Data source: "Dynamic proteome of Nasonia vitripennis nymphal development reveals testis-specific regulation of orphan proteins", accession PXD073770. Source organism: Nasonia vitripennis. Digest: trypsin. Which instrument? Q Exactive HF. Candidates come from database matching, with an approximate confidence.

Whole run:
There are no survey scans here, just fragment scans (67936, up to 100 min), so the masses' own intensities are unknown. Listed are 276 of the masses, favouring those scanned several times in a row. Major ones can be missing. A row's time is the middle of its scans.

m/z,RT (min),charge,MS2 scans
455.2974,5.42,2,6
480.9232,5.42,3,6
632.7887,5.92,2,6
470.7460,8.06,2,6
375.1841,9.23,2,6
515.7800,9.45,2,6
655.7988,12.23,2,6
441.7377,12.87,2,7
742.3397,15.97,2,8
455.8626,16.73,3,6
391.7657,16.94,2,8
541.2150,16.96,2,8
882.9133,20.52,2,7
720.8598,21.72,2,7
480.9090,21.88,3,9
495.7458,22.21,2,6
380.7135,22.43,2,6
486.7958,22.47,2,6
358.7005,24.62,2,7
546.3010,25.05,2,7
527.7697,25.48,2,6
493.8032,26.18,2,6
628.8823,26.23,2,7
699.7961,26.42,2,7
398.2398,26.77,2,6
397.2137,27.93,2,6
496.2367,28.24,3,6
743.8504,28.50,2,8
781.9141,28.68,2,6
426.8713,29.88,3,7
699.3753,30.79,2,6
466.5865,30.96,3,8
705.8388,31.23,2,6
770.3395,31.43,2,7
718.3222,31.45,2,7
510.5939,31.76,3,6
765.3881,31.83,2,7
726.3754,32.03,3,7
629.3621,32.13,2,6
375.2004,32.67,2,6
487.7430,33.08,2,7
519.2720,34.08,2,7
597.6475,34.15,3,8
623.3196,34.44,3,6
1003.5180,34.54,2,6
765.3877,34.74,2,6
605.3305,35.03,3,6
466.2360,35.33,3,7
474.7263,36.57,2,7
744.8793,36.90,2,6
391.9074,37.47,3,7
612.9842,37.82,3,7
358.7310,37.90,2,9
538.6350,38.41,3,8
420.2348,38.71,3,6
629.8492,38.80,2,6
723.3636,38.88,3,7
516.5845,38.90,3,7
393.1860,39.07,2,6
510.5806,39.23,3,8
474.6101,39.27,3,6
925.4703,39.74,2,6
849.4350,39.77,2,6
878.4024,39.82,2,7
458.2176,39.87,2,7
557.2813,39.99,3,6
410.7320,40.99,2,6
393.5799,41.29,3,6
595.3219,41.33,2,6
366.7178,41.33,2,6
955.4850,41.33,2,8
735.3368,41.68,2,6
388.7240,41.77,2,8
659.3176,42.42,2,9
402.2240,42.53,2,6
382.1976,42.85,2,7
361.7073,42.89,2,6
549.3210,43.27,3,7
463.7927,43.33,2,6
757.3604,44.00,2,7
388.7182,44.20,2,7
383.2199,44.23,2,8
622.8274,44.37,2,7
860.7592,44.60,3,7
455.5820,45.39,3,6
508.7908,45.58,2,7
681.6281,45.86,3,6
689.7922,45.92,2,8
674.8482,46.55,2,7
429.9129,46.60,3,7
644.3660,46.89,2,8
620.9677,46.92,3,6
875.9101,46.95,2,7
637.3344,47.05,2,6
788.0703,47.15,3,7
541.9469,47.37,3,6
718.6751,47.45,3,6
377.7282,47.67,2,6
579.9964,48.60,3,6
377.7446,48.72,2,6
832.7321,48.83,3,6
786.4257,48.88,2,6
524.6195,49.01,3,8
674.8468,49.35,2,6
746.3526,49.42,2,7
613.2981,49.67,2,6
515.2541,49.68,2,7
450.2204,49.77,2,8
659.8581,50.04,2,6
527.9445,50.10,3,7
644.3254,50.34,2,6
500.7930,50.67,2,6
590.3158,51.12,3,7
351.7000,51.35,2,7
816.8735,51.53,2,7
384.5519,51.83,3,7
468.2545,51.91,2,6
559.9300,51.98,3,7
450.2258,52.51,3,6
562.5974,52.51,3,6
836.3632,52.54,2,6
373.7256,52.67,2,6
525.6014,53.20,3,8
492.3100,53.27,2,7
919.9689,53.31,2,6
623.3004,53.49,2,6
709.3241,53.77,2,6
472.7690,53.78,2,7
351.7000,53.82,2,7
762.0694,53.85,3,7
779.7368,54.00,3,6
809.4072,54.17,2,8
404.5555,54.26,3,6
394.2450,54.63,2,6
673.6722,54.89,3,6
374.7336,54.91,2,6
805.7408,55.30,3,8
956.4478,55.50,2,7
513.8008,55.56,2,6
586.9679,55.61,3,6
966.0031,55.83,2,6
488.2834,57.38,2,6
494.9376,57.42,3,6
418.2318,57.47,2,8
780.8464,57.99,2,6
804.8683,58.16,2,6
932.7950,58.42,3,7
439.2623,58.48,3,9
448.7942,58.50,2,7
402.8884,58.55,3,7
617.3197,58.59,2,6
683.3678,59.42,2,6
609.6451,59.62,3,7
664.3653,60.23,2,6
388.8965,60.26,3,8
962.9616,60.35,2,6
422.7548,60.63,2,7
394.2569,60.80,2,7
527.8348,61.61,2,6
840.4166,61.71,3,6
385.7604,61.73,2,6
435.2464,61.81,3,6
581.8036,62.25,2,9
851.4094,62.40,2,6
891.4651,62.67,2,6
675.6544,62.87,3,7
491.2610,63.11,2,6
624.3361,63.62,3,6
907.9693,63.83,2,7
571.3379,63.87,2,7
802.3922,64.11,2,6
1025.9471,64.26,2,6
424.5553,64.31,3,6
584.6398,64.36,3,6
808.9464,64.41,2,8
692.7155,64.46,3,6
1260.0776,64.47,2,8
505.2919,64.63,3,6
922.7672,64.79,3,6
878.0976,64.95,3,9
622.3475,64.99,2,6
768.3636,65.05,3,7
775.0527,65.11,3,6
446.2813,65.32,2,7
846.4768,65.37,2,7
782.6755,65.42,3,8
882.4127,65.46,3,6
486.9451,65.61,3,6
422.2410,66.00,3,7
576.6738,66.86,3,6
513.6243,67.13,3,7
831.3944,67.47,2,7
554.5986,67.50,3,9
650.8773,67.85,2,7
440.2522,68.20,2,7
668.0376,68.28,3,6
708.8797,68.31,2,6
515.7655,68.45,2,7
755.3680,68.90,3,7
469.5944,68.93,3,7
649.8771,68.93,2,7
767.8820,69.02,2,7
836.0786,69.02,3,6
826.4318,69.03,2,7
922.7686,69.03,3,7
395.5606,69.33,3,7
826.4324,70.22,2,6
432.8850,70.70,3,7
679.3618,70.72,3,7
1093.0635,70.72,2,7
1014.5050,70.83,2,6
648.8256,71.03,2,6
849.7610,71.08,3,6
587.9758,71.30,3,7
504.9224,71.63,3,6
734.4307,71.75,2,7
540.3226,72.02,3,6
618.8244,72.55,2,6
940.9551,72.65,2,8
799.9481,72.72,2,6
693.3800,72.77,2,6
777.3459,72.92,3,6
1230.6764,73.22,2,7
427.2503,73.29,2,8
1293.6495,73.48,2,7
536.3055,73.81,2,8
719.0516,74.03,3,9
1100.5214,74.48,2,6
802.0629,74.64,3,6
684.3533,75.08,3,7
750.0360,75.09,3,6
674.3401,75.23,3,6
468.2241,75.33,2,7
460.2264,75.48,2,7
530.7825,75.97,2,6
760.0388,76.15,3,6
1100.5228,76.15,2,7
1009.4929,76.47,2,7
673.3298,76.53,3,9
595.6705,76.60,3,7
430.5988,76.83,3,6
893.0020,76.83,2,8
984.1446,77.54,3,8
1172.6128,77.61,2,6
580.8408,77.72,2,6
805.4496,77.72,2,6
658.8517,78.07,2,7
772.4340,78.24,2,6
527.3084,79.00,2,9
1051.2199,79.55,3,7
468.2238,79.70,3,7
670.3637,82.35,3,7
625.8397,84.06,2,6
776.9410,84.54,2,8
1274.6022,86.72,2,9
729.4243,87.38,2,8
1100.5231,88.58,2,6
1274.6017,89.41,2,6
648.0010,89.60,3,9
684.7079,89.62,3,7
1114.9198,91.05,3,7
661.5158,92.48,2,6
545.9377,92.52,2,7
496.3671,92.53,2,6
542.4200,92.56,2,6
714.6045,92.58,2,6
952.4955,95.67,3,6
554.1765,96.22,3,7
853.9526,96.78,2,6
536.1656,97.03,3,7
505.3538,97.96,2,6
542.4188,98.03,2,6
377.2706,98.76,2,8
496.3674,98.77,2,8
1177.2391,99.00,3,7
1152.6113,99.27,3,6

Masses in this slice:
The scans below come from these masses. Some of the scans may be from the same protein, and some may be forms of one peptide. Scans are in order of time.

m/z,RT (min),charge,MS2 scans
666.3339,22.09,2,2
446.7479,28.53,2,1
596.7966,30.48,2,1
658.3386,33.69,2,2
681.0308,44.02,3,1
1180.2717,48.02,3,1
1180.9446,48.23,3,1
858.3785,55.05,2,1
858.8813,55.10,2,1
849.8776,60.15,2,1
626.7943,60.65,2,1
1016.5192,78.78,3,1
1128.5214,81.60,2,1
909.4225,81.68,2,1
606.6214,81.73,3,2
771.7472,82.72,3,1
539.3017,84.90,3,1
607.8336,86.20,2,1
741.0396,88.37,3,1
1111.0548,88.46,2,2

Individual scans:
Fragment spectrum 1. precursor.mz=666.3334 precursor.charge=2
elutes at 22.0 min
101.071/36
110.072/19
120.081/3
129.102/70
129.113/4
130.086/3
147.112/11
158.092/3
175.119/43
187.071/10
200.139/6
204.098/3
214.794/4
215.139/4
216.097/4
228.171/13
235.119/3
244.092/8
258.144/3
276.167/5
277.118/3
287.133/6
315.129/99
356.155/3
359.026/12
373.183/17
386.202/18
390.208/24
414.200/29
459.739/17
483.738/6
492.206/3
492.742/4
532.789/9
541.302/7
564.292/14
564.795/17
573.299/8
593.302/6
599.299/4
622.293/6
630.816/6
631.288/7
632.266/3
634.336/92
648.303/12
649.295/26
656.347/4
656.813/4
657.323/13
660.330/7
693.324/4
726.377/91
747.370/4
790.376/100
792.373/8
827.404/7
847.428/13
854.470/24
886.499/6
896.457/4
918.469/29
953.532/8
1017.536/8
Matches:
1. ADQVKPEELM(+15.99)R - confident
Annotation:
175.119,y_1 +R
693.324,y_5
790.376,y_6 +P
918.469,y_7 +K
459.739,y_7(2+)
1017.536,y_8 +V
573.299,y_9(2+) +Q
630.816,y_10(2+) +D
187.071,b_2 +AD
315.129,b_3 +Q
414.200,b_4 +V
158.092,y_1-17
726.377,y_6-64
854.470,y_7-64
541.302,y_9-64(2+)
564.795,y_9-17(2+)
287.133,a_3
386.202,a_4
634.336,parent-64(2+)
657.323,parent-18(2+)
101.071,Q immonium
129.113,R immonium

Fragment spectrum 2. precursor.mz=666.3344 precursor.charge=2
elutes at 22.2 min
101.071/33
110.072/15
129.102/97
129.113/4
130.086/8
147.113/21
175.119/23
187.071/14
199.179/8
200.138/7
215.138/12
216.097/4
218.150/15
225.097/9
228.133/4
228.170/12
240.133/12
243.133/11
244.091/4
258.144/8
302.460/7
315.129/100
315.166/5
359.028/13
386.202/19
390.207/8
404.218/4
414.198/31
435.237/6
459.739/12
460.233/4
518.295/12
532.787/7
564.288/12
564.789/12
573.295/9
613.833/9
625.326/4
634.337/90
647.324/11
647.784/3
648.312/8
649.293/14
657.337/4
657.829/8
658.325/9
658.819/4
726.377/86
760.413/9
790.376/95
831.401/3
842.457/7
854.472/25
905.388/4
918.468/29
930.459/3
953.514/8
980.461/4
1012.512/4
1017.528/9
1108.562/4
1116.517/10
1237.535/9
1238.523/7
The same precursor as scan 1 and at about the same time. Shared peaks include scan 1's b_2, b_3, b_4, y_1, y_6, y_7, y_7(2+) and y_8.
Matches:
1. ADQVKPEELM(+15.99)R - confident
Annotation:
175.119,y_1 +R
435.237,y_3 +LM(+15.99)
790.376,y_6 +PEE
918.468,y_7 +K
459.739,y_7(2+)
1017.528,y_8 +V
187.071,b_2 +AD
315.129,b_3 +Q
414.198,b_4 +V
726.377,y_6-64
854.472,y_7-64
564.789,y_9-17(2+)
386.202,a_4
634.337,parent-64(2+)
101.071,Q immonium
129.113,R immonium

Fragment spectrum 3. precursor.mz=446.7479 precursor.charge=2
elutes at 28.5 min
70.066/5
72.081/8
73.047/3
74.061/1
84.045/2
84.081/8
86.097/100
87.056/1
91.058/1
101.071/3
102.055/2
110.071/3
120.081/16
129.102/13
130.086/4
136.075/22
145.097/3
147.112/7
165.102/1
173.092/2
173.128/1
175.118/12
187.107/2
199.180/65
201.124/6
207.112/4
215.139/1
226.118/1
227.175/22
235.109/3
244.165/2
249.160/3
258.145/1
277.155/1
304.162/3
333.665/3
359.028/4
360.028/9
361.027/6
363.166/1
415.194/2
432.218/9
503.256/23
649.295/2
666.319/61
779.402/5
Matches:
1. LLYAQER - confident
Annotation:
175.118,y_1 +R
304.162,y_2 +E
432.218,y_3 +Q
503.256,y_4 +A
666.319,y_5 +Y
333.665,y_5(2+)
779.402,y_6 +L
227.175,b_2 +LL
415.194,y_3-17
649.295,y_5-17
199.180,a_2
207.112,int. YA-28
235.109,int. YA
249.160,int. LY-28
277.155,int. LY
363.166,int. YAQ
84.045,E-18 immonium
86.097,L/I immonium
101.071,Q immonium
102.055,E immonium
136.075,Y immonium

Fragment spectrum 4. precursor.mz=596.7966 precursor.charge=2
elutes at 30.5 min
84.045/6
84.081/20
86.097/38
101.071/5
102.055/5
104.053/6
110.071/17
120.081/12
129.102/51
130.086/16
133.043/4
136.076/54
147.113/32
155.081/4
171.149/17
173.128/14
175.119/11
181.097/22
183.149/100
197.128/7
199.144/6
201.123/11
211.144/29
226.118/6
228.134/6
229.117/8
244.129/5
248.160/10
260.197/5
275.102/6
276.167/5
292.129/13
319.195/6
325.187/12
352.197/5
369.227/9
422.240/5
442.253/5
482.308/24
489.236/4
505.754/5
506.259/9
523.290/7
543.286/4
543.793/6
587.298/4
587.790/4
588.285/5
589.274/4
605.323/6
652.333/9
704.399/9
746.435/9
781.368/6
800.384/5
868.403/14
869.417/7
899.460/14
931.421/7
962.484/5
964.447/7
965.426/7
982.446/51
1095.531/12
Matches:
1. PINSEEGFATK - confident
Annotation:
147.113,y_1 +K
248.160,y_2 +T
319.195,y_3 +A
523.290,y_5 +GF
652.333,y_6 +E
781.368,y_7 +E
868.403,y_8 +S
982.446,y_9 +N
1095.531,y_10 +I
211.144,b_2 +PI
325.187,b_3 +N
129.102,y_1-18
130.086,y_1-17
506.259,y_5-17
965.426,y_9-17
183.149,a_2
587.790,parent-18(2+)
588.285,parent-17(2+)
228.134,int. IN
84.045,E-18 immonium
84.081,K-17 immonium
86.097,L/I immonium
102.055,E immonium
120.081,F immonium

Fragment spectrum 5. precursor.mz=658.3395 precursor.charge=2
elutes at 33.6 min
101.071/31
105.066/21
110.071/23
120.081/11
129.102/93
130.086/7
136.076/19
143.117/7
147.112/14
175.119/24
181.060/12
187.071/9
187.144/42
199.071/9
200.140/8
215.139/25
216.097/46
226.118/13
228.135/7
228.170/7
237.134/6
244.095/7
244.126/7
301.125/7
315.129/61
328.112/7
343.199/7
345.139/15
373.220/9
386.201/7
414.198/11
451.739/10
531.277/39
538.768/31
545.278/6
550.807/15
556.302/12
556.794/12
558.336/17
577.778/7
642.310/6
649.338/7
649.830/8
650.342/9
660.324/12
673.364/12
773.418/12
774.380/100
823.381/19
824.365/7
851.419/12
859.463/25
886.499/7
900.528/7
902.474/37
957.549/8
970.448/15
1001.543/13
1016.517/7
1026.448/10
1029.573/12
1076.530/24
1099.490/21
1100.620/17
Compared with scan 1, the neutral mass is about 15.99 Da lighter. The peaks in common include that scan's b_2, b_3, b_4 and y_1. Moved by the same mass, divided by the ion's charge: that scan's y_6 to 774.380, y_7 to 902.474, y_7(2+) to 451.739, y_8 to 1001.543.
Matches:
1. ADQVKPEELMR - confident
Annotation:
175.119,y_1 +R
774.380,y_6
902.474,y_7 +K
451.739,y_7(2+)
1001.543,y_8 +V
187.071,b_2 +AD
315.129,b_3 +Q
414.198,b_4 +V
556.302,y_9-18(2+)
556.794,y_9-17(2+)
386.201,a_4
101.071,Q immonium
Apparently also in the isolation window: SQEFYEPASEK [z=2] - y_1 147.112, b_2 216.097, b_3 345.139, y_5 531.277, y_7 823.381, y_8 970.448, y_9 1099.490

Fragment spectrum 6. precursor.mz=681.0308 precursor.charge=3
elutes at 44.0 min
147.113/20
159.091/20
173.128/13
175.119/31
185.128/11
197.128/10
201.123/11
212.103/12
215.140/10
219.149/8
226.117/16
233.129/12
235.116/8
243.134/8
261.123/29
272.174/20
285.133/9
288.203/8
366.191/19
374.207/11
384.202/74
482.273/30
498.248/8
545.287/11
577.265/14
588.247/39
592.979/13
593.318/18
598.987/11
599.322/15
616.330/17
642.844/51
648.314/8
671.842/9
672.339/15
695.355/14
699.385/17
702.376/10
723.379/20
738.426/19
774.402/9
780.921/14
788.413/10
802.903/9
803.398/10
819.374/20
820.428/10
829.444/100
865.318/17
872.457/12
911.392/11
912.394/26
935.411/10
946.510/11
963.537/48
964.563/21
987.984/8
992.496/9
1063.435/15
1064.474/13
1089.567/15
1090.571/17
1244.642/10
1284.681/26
Matches:
1. VFHPYLPSHPQHELALR - confident
Annotation:
175.119,y_1 +R
288.203,y_2 +L
738.426,y_6
963.537,y_8 +PQ
482.273,y_8(2+)
1284.681,y_11 +PSH
642.844,y_11(2+)
699.385,y_12(2+) +L
780.921,y_13(2+) +Y
829.444,y_14(2+) +P
598.987,y_15(3+) +H
384.202,b_3 +VFH
946.510,y_8-17
366.191,b_3-18
219.149,a_2
185.128,int. LA
215.140,int. EL-28
226.117,int. PQ
233.129,int. PY-28
243.134,int. EL
261.123,int. PY
285.133,int. FH
374.207,int. PYL
695.355,int. PYLPSH
599.322,y_15(3+) iso1

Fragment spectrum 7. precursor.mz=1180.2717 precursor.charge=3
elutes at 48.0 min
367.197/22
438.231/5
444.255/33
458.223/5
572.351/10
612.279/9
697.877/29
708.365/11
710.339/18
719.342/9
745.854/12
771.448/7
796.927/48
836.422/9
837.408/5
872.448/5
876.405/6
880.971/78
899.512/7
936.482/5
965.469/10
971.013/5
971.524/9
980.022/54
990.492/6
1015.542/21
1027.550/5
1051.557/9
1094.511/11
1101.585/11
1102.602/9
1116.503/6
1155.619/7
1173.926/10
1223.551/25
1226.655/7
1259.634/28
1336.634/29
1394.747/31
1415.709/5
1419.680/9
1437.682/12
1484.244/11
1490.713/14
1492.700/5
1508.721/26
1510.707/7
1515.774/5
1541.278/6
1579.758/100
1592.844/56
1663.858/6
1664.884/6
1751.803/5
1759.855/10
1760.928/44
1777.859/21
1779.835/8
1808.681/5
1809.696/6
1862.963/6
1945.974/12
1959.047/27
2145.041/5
Matches:
1. SVEAALHQEEEITAAPTPAPTPAAQQQAQKPTAR as its M+1 isotope - confident
Annotation:
444.255,y_4
572.351,y_5 +K
771.448,y_7 +AQ
899.512,y_8 +Q
1027.550,y_9 +Q
1155.619,y_10 +Q
1226.655,y_11 +A
1394.747,y_13 +PA
697.877,y_13(2+)
1592.844,y_15 +PT
796.927,y_15(2+)
1760.928,y_17 +PA
880.971,y_17(2+)
1959.047,y_19 +PT
980.022,y_19(2+)
1015.542,y_20(2+) +A
1101.585,y_22(2+) +TA
1415.709,y_27(2+)
1484.244,y_28(2+) +H
458.223,b_5
708.365,b_7 +LH
836.422,b_8 +Q
965.469,b_9 +E
1094.511,b_10 +E
1223.551,b_11 +E
612.279,b_11(2+)
1336.634,b_12 +I
1437.682,b_13 +T
719.342,b_13(2+)
1508.721,b_14 +A
1579.758,b_15 +A
1777.859,b_17 +PT
971.013,y_19-18(2+)
710.339,b_13-18(2+)
1490.713,b_14-18
745.854,b_14-18(2+)
1759.855,b_17-18
1173.926,parent-18(3+)
367.197,int. APTP
438.231,int. PTPAA

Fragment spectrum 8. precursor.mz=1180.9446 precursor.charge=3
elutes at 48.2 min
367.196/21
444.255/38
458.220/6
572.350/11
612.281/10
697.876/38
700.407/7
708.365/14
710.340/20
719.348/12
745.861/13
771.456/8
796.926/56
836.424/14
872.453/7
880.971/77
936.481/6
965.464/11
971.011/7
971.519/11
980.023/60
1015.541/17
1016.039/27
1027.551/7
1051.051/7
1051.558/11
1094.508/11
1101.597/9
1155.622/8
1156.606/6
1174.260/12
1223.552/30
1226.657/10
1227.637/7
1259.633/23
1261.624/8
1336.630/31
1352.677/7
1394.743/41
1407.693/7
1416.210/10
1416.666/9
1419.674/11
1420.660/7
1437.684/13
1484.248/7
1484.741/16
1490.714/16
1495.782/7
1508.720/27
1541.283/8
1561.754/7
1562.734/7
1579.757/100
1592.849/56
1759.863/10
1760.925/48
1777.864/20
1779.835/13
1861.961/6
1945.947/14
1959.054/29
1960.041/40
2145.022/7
Matches:
1. SVEAALHQEEEITAAPTPAPTPAAQQQAQKPTAR as its M+3 isotope - confident
Annotation:
444.255,y_4
572.350,y_5 +K
700.407,y_6 +Q
1027.551,y_9 +QQA
1155.622,y_10 +Q
1226.657,y_11 +A
1394.743,y_13 +PA
697.876,y_13(2+)
1495.782,y_14 +T
1592.849,y_15 +P
796.926,y_15(2+)
1760.925,y_17 +PA
880.971,y_17(2+)
1861.961,y_18 +T
1959.054,y_19 +P
980.023,y_19(2+)
1015.541,y_20(2+) +A
1051.051,y_21(2+) +A
1484.248,y_28(2+)
458.220,b_5
708.365,b_7 +LH
836.424,b_8 +Q
965.464,b_9 +E
1094.508,b_10 +E
1223.552,b_11 +E
612.281,b_11(2+)
1336.630,b_12 +I
1437.684,b_13 +T
719.348,b_13(2+)
1508.720,b_14 +A
1579.757,b_15 +A
1777.864,b_17 +PT
1945.947,b_19 +PA
872.453,y_17-17(2+)
971.011,y_19-18(2+)
971.519,y_19-17(2+)
1420.660,b_13-17
710.340,b_13-18(2+)
1490.714,b_14-18
745.861,b_14-18(2+)
1561.754,b_15-18
1562.734,b_15-17
1759.863,b_17-18
1174.260,parent-17(3+)
367.196,int. APTP
1016.039,y_20(2+) iso1
1051.558,y_21(2+) iso1
1484.741,y_28(2+) iso1
1960.041,y_19 iso1

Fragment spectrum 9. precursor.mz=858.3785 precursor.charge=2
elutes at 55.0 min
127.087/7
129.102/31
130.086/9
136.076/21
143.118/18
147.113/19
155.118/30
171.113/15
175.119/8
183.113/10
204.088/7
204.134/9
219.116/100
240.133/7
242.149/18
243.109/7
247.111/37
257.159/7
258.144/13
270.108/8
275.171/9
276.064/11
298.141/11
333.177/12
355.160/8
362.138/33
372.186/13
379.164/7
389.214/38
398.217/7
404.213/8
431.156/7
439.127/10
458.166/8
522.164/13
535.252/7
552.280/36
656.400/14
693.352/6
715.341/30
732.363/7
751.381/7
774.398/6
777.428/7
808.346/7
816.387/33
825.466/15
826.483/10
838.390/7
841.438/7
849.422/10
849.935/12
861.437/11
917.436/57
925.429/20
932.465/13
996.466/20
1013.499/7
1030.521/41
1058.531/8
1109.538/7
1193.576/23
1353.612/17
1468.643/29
Matches:
1. M(+15.99)VDC(+57.02)YLTTYYNQK as its M+1 isotope - confident
Annotation:
147.113,y_1 +K
275.171,y_2 +Q
389.214,y_3 +N
552.280,y_4 +Y
715.341,y_5 +Y
816.387,y_6 +T
917.436,y_7 +T
1030.521,y_8 +L
1193.576,y_9 +Y
1353.612,y_10 +C(+57.02)
1468.643,y_11 +D
247.111,b_2 +M(+15.99)V
362.138,b_3 +D
522.164,b_4 +C(+57.02)
129.102,y_1-18
130.086,y_1-17
257.159,y_2-18
258.144,y_2-17
372.186,y_3-17
535.252,y_4-17
1013.499,y_8-17
183.113,b_2-64
298.141,b_3-64
458.166,b_4-64
219.116,a_2
243.109,int. NQ
276.064,int. DC(+57.02)
439.127,int. DC(+57.02)Y
136.076,Y immonium

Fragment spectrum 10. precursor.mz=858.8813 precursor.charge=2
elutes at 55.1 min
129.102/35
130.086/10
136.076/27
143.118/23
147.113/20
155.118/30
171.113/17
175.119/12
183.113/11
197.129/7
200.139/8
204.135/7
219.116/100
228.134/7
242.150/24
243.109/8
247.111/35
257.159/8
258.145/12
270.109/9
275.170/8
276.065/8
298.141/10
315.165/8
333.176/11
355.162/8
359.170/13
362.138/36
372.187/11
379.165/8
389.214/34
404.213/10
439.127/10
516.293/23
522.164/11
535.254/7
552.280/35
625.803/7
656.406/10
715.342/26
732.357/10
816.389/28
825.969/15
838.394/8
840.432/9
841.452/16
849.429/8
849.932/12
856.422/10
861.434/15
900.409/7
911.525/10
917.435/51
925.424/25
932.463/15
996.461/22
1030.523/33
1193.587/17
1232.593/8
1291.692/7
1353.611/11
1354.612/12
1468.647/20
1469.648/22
Matches:
1. M(+15.99)VDC(+57.02)YLTTYYNQK as its M+2 isotope - confident
Annotation:
147.113,y_1 +K
275.170,y_2 +Q
389.214,y_3 +N
552.280,y_4 +Y
715.342,y_5 +Y
816.389,y_6 +T
917.435,y_7 +T
1030.523,y_8 +L
1193.587,y_9 +Y
1353.611,y_10 +C(+57.02)
1468.647,y_11 +D
247.111,b_2 +M(+15.99)V
362.138,b_3 +D
522.164,b_4 +C(+57.02)
129.102,y_1-18
130.086,y_1-17
257.159,y_2-18
258.145,y_2-17
372.187,y_3-17
535.254,y_4-17
900.409,y_7-17
183.113,b_2-64
298.141,b_3-64
219.116,a_2
243.109,int. NQ
276.065,int. DC(+57.02)
439.127,int. DC(+57.02)Y
136.076,Y immonium
1354.612,y_10 iso1
1469.648,y_11 iso1

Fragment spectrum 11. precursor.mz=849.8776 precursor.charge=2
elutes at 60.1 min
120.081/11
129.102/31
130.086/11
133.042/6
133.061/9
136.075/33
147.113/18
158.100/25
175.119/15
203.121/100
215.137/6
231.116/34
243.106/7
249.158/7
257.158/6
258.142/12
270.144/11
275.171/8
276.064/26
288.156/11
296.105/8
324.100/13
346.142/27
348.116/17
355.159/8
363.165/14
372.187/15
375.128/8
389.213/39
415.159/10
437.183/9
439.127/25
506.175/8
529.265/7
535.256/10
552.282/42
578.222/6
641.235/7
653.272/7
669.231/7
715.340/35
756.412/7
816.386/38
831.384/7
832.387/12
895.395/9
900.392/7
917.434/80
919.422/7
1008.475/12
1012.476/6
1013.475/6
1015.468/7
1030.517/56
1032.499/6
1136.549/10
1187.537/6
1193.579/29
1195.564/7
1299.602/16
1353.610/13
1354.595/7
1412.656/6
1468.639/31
Matches:
1. MVDC(+57.02)YLTTYYNQK - confident
Annotation:
147.113,y_1 +K
275.171,y_2 +Q
389.213,y_3 +N
552.282,y_4 +Y
715.340,y_5 +Y
816.386,y_6 +T
917.434,y_7 +T
1030.517,y_8 +L
1193.579,y_9 +Y
1353.610,y_10 +C(+57.02)
1468.639,y_11 +D
231.116,b_2 +MV
346.142,b_3 +D
506.175,b_4 +C(+57.02)
669.231,b_5 +Y
129.102,y_1-18
130.086,y_1-17
257.158,y_2-18
258.142,y_2-17
372.187,y_3-17
203.121,a_2
215.137,int. LT
243.106,int. NQ
276.064,int. DC(+57.02)
296.105,int. C(+57.02)Y-28
324.100,int. C(+57.02)Y
437.183,int. C(+57.02)YL
439.127,int. DC(+57.02)Y
133.042,C(cam) immonium
136.075,Y immonium

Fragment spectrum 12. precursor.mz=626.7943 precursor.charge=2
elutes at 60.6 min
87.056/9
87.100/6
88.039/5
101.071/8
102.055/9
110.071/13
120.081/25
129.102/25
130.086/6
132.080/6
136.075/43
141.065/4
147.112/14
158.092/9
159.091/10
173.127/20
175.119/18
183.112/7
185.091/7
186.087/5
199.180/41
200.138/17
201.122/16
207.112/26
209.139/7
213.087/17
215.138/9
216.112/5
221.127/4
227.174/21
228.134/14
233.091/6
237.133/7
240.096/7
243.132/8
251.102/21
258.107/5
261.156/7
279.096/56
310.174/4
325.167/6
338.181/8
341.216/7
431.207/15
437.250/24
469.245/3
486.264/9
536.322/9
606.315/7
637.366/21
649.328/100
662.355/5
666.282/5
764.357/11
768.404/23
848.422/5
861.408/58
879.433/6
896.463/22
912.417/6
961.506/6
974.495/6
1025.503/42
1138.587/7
Matches:
1. YDLPDPDVYR - confident
Annotation:
175.119,y_1 +R
338.181,y_2 +Y
437.250,y_3 +V
649.328,y_5 +PD
325.167,y_5(2+)
764.357,y_6 +D
861.408,y_7 +P
431.207,y_7(2+)
974.495,y_8 +L
279.096,b_2 +YD
158.092,y_1-17
251.102,a_2
88.039,D immonium
136.075,Y immonium
Apparently also in the isolation window: ILEQMTVVYR [z=2] - b_2 227.174, y_5 637.366, y_6 768.404, y_7 896.463, y_8 1025.503, y_9 1138.587

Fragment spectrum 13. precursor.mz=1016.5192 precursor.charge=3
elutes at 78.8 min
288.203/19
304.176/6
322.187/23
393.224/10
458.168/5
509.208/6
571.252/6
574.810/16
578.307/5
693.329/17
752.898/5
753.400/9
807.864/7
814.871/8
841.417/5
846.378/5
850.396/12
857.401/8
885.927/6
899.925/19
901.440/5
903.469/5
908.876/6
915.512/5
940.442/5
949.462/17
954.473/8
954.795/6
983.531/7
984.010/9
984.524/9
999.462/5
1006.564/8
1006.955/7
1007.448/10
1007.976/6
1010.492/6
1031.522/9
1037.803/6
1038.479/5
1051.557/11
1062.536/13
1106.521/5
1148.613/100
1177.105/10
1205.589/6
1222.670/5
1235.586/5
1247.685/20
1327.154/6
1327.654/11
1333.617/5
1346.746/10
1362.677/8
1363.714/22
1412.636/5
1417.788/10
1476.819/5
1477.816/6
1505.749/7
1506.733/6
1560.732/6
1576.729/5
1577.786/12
Matches:
1. AIHAGQDPLQWNHC(+57.02)AVVPPIVMSTTFR as its M+2 isotope - confident
Annotation:
841.417,y_7
1051.557,y_9 +PI
1148.613,y_10 +P
574.810,y_10(2+)
1247.685,y_11 +V
1346.746,y_12 +V
1417.788,y_13 +A
1177.105,y_20(2+)
1327.154,y_23(2+) +GQD
954.473,y_25(3+) +HA
322.187,b_3 +AIH
393.224,b_4 +A
578.307,b_6 +GQ
693.329,b_7 +D
903.469,b_9 +PL
1031.522,b_10 +Q
814.871,b_14(2+)
850.396,b_15(2+) +A
899.925,b_16(2+) +V
949.462,b_17(2+) +V
1362.677,b_25(2+)
304.176,b_3-18
940.442,b_17-18(2+)
1327.654,y_23(2+) iso1

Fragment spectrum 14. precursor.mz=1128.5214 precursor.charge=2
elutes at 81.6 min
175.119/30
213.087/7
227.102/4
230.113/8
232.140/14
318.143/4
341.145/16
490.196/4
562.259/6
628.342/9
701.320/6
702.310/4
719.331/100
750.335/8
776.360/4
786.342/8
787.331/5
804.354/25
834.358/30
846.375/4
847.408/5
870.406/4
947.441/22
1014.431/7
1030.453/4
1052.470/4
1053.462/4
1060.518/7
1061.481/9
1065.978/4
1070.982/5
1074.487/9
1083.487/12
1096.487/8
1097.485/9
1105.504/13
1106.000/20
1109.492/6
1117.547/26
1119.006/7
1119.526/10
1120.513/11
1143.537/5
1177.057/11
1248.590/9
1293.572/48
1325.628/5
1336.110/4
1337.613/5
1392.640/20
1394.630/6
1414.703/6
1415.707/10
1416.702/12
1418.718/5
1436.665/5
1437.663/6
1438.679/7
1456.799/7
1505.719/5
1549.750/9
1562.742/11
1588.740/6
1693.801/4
Matches:
1. FTQNAMGIVPSPFDC(+57.02)AMVNR as its M+1 isotope - leaning
2. FTQN(+0.98)AMGIVPSPFDC(+57.02)AMVNR - doubtful
Annotation, taking the likeliest candidate:
175.119,y_1 +R
1109.492,y_9
1293.572,y_11 +PS
1392.640,y_12 +V
1562.742,y_14 +GI
1693.801,y_15 +M
847.408,y_15(2+)
562.259,b_5
750.335,b_7 +MG
1505.719,b_14
846.375,b_8-17
1119.006,parent-18(2+)
1119.526,parent-17(2+)

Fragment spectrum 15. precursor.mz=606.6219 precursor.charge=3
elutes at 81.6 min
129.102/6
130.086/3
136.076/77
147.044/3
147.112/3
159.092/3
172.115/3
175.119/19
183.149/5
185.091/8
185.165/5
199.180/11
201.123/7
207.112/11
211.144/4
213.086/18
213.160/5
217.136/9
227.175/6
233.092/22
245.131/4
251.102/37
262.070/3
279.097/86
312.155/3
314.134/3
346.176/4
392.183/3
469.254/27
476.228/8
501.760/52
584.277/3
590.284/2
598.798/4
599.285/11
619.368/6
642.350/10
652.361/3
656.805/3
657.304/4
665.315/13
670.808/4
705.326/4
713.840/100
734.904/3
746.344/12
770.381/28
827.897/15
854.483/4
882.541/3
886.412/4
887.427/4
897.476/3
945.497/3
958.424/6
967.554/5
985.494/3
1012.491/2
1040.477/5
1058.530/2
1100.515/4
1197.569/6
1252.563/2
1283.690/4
Relative to scan 12, this peptide measures about 565.27 Da heavier. Shared peaks include that scan's b_2 and y_1. Moved by the same mass, divided by the ion's charge: that scan's y_7(2+) to 713.840 (y_11(2+) here).
Matches:
1. YDLPDPDVYRDFFR - confident
Annotation:
175.119,y_1 +R
469.254,y_3 +FF
584.277,y_4 +D
501.760,y_7(2+) +VYR
665.315,y_10(2+) +DPD
713.840,y_11(2+) +P
476.228,y_11(3+)
770.381,y_12(2+) +L
827.897,y_13(2+) +D
279.097,b_2 +YD
392.183,b_3 +L
886.412,y_6-17
985.494,y_7-17
1100.515,y_8-17
1197.569,y_9-17
598.798,y_9-18(2+)
599.285,y_9-17(2+)
656.805,y_10-17(2+)
705.326,y_11-17(2+)
251.102,a_2
183.149,int. LP-28
185.091,int. PD-28
211.144,int. LP
213.086,int. PD
312.155,int. PDV
746.344,int. PDVYRD
136.076,Y immonium
657.304,y_10-17(2+) iso1

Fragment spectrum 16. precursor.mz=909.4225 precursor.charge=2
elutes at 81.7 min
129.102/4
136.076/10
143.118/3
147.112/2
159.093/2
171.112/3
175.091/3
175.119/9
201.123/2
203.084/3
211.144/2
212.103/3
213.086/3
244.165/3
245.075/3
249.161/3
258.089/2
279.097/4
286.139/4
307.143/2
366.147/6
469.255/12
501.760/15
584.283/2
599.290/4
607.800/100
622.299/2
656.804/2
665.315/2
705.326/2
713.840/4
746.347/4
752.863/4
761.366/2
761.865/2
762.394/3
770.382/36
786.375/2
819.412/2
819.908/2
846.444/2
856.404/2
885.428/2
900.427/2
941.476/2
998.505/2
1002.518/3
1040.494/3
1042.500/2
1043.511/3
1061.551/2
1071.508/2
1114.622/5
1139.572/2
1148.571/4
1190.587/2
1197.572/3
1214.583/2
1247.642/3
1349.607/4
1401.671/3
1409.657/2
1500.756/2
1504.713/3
The same neutral mass as scan 15, at another charge and at about the same time. Recurring here: scan 15's b_2, y_1, y_3, y_4, y_7(2+), y_10(2+), y_11(2+) and y_12(2+).
Matches:
1. YDLPDPDVYRDFFR - fairly confident
Annotation:
175.119,y_1 +R
469.255,y_3 +FF
584.283,y_4 +D
1002.518,y_7 +VYR
501.760,y_7(2+)
1214.583,y_9 +PD
607.800,y_9(2+)
665.315,y_10(2+) +D
713.840,y_11(2+) +P
770.382,y_12(2+) +L
279.097,b_2 +YD
1349.607,b_11
885.428,y_6-18
1197.572,y_9-17
599.290,y_9-17(2+)
656.804,y_10-17(2+)
1409.657,y_11-17
705.326,y_11-17(2+)
761.865,y_12-17(2+)
900.427,parent-18(2+)
211.144,int. LP
213.086,int. PD
746.347,int. PDVYRD
136.076,Y immonium

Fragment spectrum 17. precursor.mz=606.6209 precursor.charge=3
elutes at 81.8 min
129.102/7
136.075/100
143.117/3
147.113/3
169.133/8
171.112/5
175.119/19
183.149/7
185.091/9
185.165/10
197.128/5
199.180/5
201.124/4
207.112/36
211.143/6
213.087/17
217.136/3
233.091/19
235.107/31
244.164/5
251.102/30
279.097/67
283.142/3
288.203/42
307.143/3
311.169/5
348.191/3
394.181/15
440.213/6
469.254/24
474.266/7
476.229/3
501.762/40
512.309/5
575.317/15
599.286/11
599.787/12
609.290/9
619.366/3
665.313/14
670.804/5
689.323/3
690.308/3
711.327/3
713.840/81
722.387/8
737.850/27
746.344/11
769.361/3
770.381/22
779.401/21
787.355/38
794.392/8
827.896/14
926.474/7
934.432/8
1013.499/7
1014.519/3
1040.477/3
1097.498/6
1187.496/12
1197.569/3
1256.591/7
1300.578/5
Same precursor as scan 15 and at about the same time. The peaks in common include that scan's y_1, y_3, y_7(2+), y_10(2+), y_11(2+), y_11(3+), y_12(2+) and y_13(2+).
Matches:
1. YDLPDPDVYRDFFR - confident
Annotation:
175.119,y_1 +R
469.254,y_3 +FF
501.762,y_7(2+)
665.313,y_10(2+) +DPD
713.840,y_11(2+) +P
476.229,y_11(3+)
770.381,y_12(2+) +L
827.896,y_13(2+) +D
279.097,b_2 +YD
1197.569,y_9-17
599.286,y_9-17(2+)
251.102,a_2
183.149,int. LP-28
185.091,int. PD-28
211.143,int. LP
213.087,int. PD
746.344,int. PDVYRD
136.075,Y immonium
599.787,y_9-17(2+) iso1

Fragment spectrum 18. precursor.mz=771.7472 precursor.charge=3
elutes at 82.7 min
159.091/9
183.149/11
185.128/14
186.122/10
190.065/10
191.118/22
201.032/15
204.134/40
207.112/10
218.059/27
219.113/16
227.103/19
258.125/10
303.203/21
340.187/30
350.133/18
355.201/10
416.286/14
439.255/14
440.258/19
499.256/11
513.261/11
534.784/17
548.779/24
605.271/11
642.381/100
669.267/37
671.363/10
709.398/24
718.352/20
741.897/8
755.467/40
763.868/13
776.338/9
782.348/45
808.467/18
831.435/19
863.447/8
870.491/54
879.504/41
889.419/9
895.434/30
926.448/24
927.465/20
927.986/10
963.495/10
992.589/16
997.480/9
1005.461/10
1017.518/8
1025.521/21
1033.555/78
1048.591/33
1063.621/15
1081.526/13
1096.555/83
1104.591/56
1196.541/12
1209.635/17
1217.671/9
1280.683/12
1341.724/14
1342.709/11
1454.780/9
Matches:
1. GC(+57.02)PINRLDVAIAYDLPELVGK - confident
Annotation:
204.134,y_2 +GK
303.203,y_3 +V
416.286,y_4 +L
642.381,y_6 +PE
755.467,y_7 +L
870.491,y_8 +D
1033.555,y_9 +Y
1104.591,y_10 +A
1217.671,y_11 +I
1048.591,y_19(2+)
218.059,b_2 +GC(+57.02)
926.448,b_8
1025.521,b_9 +V
513.261,b_9(2+)
1096.555,b_10 +A
548.779,b_10(2+)
1209.635,b_11 +I
1280.683,b_12 +A
186.122,y_2-18
190.065,a_2
185.128,int. AI
227.103,int. PE
340.187,int. LPE
350.133,int. AYD
439.255,int. PELV
709.398,int. PINRLD

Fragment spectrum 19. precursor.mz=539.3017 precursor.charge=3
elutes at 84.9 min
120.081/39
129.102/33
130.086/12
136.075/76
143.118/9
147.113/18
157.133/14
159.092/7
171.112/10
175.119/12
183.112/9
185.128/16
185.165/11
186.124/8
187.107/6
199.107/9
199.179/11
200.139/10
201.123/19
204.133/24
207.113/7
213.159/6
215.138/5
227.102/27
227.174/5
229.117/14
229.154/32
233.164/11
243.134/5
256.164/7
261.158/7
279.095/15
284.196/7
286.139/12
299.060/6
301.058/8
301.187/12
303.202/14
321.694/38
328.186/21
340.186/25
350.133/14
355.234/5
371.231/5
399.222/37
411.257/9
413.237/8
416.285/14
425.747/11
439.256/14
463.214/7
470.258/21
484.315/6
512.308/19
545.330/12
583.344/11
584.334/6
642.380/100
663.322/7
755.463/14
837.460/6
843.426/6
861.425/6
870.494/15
Against scan 18, this peptide measures about 697.34 Da lighter. The peaks in common include that scan's y_2, y_3, y_4, y_6, y_7 and y_8. Shifted by that mass: that scan's b_8 to 229.117 (b_2 here), b_9 to 328.186 (b_3 here), b_10 to 399.222 (b_4 here), b_11 to 512.308 (b_5 here), b_12 to 583.344 (b_6 here).
Matches:
1. LDVAIAYDLPELVGK - confident
Annotation:
147.113,y_1 +K
204.133,y_2 +G
303.202,y_3 +V
416.285,y_4 +L
545.330,y_5 +E
642.380,y_6 +P
321.694,y_6(2+)
755.463,y_7 +L
870.494,y_8 +D
229.117,b_2 +LD
328.186,b_3 +V
399.222,b_4 +A
512.308,b_5 +I
583.344,b_6 +A
861.425,b_8 +YD
129.102,y_1-18
130.086,y_1-17
186.124,y_2-18
187.107,y_2-17
843.426,b_8-18
201.123,a_2
484.315,a_5
143.118,int. VA-28
157.133,int. AI-28
171.112,int. VA
185.128,int. AI
185.165,int. LV-28
199.107,int. PE-28
213.159,int. LV
215.138,int. EL-28
227.102,int. PE
243.134,int. EL
256.164,int. AIA
279.095,int. YD
284.196,int. VAI
286.139,int. DVA
340.186,int. LPE
350.133,int. AYD
355.234,int. VAIA
439.256,int. PELV
463.214,int. IAYD
136.075,Y immonium

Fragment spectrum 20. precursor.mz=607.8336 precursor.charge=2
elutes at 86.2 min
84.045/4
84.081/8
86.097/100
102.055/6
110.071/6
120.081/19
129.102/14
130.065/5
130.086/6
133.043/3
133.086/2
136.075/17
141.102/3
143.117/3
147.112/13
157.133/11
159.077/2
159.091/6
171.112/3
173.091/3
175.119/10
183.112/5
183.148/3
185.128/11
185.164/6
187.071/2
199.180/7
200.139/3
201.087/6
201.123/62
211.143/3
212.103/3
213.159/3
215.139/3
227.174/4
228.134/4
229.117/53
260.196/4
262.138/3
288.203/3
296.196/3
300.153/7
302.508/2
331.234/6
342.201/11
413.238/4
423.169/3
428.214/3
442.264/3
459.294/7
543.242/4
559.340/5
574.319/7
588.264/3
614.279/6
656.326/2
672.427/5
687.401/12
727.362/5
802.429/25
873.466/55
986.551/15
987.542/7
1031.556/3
Matches:
1. DLIADLDQALK - confident
Annotation:
147.112,y_1 +K
260.196,y_2 +L
331.234,y_3 +A
459.294,y_4 +Q
574.319,y_5 +D
687.401,y_6 +L
802.429,y_7 +D
873.466,y_8 +A
986.551,y_9 +I
229.117,b_2 +DL
342.201,b_3 +I
413.238,b_4 +A
129.102,y_1-18
130.086,y_1-17
442.264,y_4-17
201.123,a_2
157.133,int. IA-28
159.077,int. AD-28
185.128,int. IA
187.071,int. AD
199.180,int. LI-28
227.174,int. LI
300.153,int. IAD
428.214,int. LDQA
84.045,Q-17 immonium
84.081,K-17 immonium
86.097,L/I immonium

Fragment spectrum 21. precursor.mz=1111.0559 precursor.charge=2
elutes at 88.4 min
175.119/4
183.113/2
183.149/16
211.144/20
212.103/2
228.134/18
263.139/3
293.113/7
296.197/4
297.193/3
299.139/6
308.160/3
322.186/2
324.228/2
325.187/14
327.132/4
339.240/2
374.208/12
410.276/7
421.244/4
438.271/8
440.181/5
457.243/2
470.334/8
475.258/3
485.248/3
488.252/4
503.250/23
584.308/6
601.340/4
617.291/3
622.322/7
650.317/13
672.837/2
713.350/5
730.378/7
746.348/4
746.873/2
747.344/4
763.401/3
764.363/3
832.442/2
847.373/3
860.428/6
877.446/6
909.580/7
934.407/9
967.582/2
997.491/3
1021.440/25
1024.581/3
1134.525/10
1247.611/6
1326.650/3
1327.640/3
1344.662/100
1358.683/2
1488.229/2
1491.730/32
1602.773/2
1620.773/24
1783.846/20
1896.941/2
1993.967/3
Matches:
1. LNPLYEFPLLSSTC(+57.02)TYFR - confident
Annotation:
175.119,y_1 +R
322.186,y_2 +F
485.248,y_3 +Y
847.373,y_6 +TC(+57.02)T
934.407,y_7 +S
1021.440,y_8 +S
1134.525,y_9 +L
1247.611,y_10 +L
1344.662,y_11 +P
672.837,y_11(2+)
1491.730,y_12 +F
1620.773,y_13 +E
1783.846,y_14 +Y
1993.967,y_16 +PL
997.491,y_16(2+)
228.134,b_2 +LN
325.187,b_3 +P
438.271,b_4 +L
601.340,b_5 +Y
730.378,b_6 +E
877.446,b_7 +F
1326.650,y_11-18
1327.640,y_11-17
1602.773,y_13-18
308.160,b_3-17
421.244,b_4-17
584.308,b_5-17
713.350,b_6-17
860.428,b_7-17
297.193,a_3
410.276,a_4
183.149,int. PL-28
211.144,int. PL
212.103,int. NP
293.113,int. YE
324.228,int. PLL
374.208,int. PLY
440.181,int. YEF
488.252,int. NPLY
503.250,int. PLYE
650.317,int. PLYEF

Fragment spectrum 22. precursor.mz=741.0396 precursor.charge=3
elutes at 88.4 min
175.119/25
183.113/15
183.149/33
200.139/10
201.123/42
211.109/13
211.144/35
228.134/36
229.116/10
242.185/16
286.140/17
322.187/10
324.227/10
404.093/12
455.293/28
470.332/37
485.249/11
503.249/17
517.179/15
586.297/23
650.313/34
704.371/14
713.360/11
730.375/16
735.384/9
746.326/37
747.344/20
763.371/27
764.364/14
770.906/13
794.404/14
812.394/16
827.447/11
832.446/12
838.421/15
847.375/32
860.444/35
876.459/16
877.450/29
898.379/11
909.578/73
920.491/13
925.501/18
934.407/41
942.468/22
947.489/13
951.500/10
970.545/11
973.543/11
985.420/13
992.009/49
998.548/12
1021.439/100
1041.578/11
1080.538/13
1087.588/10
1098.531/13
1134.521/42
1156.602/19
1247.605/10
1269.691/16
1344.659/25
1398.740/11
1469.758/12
Same neutral mass as scan 21, at another charge and at about the same time. The peaks in common include that scan's y_2, y_3, y_6, y_7, y_8, y_9, y_10 and y_11.
Matches:
1. LNPLYEFPLLSSTC(+57.02)TYFR - confident
Annotation:
175.119,y_1 +R
322.187,y_2 +F
485.249,y_3 +Y
586.297,y_4 +T
746.326,y_5 +C(+57.02)
847.375,y_6 +T
934.407,y_7 +S
1021.439,y_8 +S
1134.521,y_9 +L
1247.605,y_10 +L
1344.659,y_11 +P
228.134,b_2 +LN
730.375,b_6
877.450,b_7 +F
1087.588,b_9 +PL
211.109,b_2-17
1269.691,b_11-18
200.139,a_2
324.227,int. PLL
503.249,int. PLYE
650.313,int. PLYEF

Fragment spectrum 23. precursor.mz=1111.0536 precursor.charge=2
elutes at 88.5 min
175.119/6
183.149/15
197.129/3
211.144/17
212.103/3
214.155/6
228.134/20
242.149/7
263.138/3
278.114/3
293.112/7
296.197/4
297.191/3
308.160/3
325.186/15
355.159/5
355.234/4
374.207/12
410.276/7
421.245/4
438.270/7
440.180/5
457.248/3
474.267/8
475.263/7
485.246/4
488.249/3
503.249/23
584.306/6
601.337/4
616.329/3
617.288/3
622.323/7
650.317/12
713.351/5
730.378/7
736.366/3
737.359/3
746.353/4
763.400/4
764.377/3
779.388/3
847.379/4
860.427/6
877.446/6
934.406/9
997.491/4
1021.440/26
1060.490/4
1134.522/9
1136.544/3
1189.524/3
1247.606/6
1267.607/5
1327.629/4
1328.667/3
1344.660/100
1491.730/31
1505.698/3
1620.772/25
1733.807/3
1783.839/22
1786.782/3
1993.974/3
The same neutral mass as scan 22, in a different charge state and at about the same time. Shared peaks include scan 22's y_1, y_3, y_6, y_7, y_8, y_9, y_10 and y_11.
Matches:
1. LNPLYEFPLLSSTC(+57.02)TYFR - confident
Annotation:
175.119,y_1 +R
485.246,y_3 +YF
847.379,y_6 +TC(+57.02)T
934.406,y_7 +S
1021.440,y_8 +S
1134.522,y_9 +L
1247.606,y_10 +L
1344.660,y_11 +P
1491.730,y_12 +F
1620.772,y_13 +E
1783.839,y_14 +Y
1993.974,y_16 +PL
997.491,y_16(2+)
228.134,b_2 +LN
325.186,b_3 +P
438.270,b_4 +L
601.337,b_5 +Y
730.378,b_6 +E
877.446,b_7 +F
1327.629,y_11-17
737.359,y_12-18(2+)
308.160,b_3-17
421.245,b_4-17
584.306,b_5-17
713.351,b_6-17
860.427,b_7-17
297.191,a_3
410.276,a_4
183.149,int. PL-28
211.144,int. PL
212.103,int. NP
293.112,int. YE
374.207,int. PLY
440.180,int. YEF
488.249,int. NPLY
503.249,int. PLYE
650.317,int. PLYEF

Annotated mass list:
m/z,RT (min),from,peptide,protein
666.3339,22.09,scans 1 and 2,ADQVKPEELM(+15.99)R,Dynamin-type G domain-containing protein (A0A7M7H638)
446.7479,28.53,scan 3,LLYAQER,Dynamin-type G domain-containing protein (A0A7M7H638)
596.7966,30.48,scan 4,PINSEEGFATK,cystathionine gamma-lyase (A0A7M7G3L7)
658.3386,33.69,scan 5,ADQVKPEELMR,Dynamin-type G domain-containing protein (A0A7M7H638)
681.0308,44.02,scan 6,VFHPYLPSHPQHELALR,cystathionine gamma-lyase (A0A7M7G3L7)
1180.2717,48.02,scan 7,SVEAALHQEEEITAAPTPAPTPAAQQQAQKPTAR as its M+1 isotope,Dynamin-type G domain-containing protein (A0A7M7H638)
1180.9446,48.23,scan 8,SVEAALHQEEEITAAPTPAPTPAAQQQAQKPTAR as its M+3 isotope,Dynamin-type G domain-containing protein (A0A7M7H638)
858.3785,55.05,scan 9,M(+15.99)VDC(+57.02)YLTTYYNQK as its M+1 isotope,Dynamin-type G domain-containing protein (A0A7M7H638)
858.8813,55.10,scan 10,M(+15.99)VDC(+57.02)YLTTYYNQK as its M+2 isotope,Dynamin-type G domain-containing protein (A0A7M7H638)
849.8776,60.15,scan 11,MVDC(+57.02)YLTTYYNQK,Dynamin-type G domain-containing protein (A0A7M7H638)
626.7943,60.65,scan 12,YDLPDPDVYR,Dynamin-type G domain-containing protein (A0A7M7H638)
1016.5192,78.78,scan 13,AIHAGQDPLQWNHC(+57.02)AVVPPIVMSTTFR as its M+2 isotope,cystathionine gamma-lyase (A0A7M7G3L7)
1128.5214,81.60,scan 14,FTQNAMGIVPSPFDC(+57.02)AMVNR as its M+1 isotope (uncertain),cystathionine gamma-lyase (A0A7M7G3L7)
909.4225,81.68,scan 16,YDLPDPDVYRDFFR,Dynamin-type G domain-containing protein (A0A7M7H638)
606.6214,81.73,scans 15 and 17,YDLPDPDVYRDFFR,Dynamin-type G domain-containing protein (A0A7M7H638)
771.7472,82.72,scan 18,GC(+57.02)PINRLDVAIAYDLPELVGK,Dynamin-type G domain-containing protein (A0A7M7H638)
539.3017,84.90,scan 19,LDVAIAYDLPELVGK,Dynamin-type G domain-containing protein (A0A7M7H638)
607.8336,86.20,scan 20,DLIADLDQALK,cystathionine gamma-lyase (A0A7M7G3L7)
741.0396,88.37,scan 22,LNPLYEFPLLSSTC(+57.02)TYFR,Dynamin-type G domain-containing protein (A0A7M7H638)
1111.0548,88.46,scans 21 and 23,LNPLYEFPLLSSTC(+57.02)TYFR,Dynamin-type G domain-containing protein (A0A7M7H638)

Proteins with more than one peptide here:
- Scans 1, 2, 3, 5, 7, 8, 9, 10, 11, 12, 15, 16, 17, 18, 19, 21, 22 and 23: 9 peptides of Dynamin-type G domain-containing protein (A0A7M7H638). These scans cover residues 651-661, 700-706, 740-752, 787-839 and 843-876 of its 885 residues.
- Scans 4, 6, 13, 14 and 20: 5 peptides of cystathionine gamma-lyase (100116486, A0A7M7G3L7). These scans cover residues 2-39, 230-249, 281-297 and 374-384 of its 388 residues.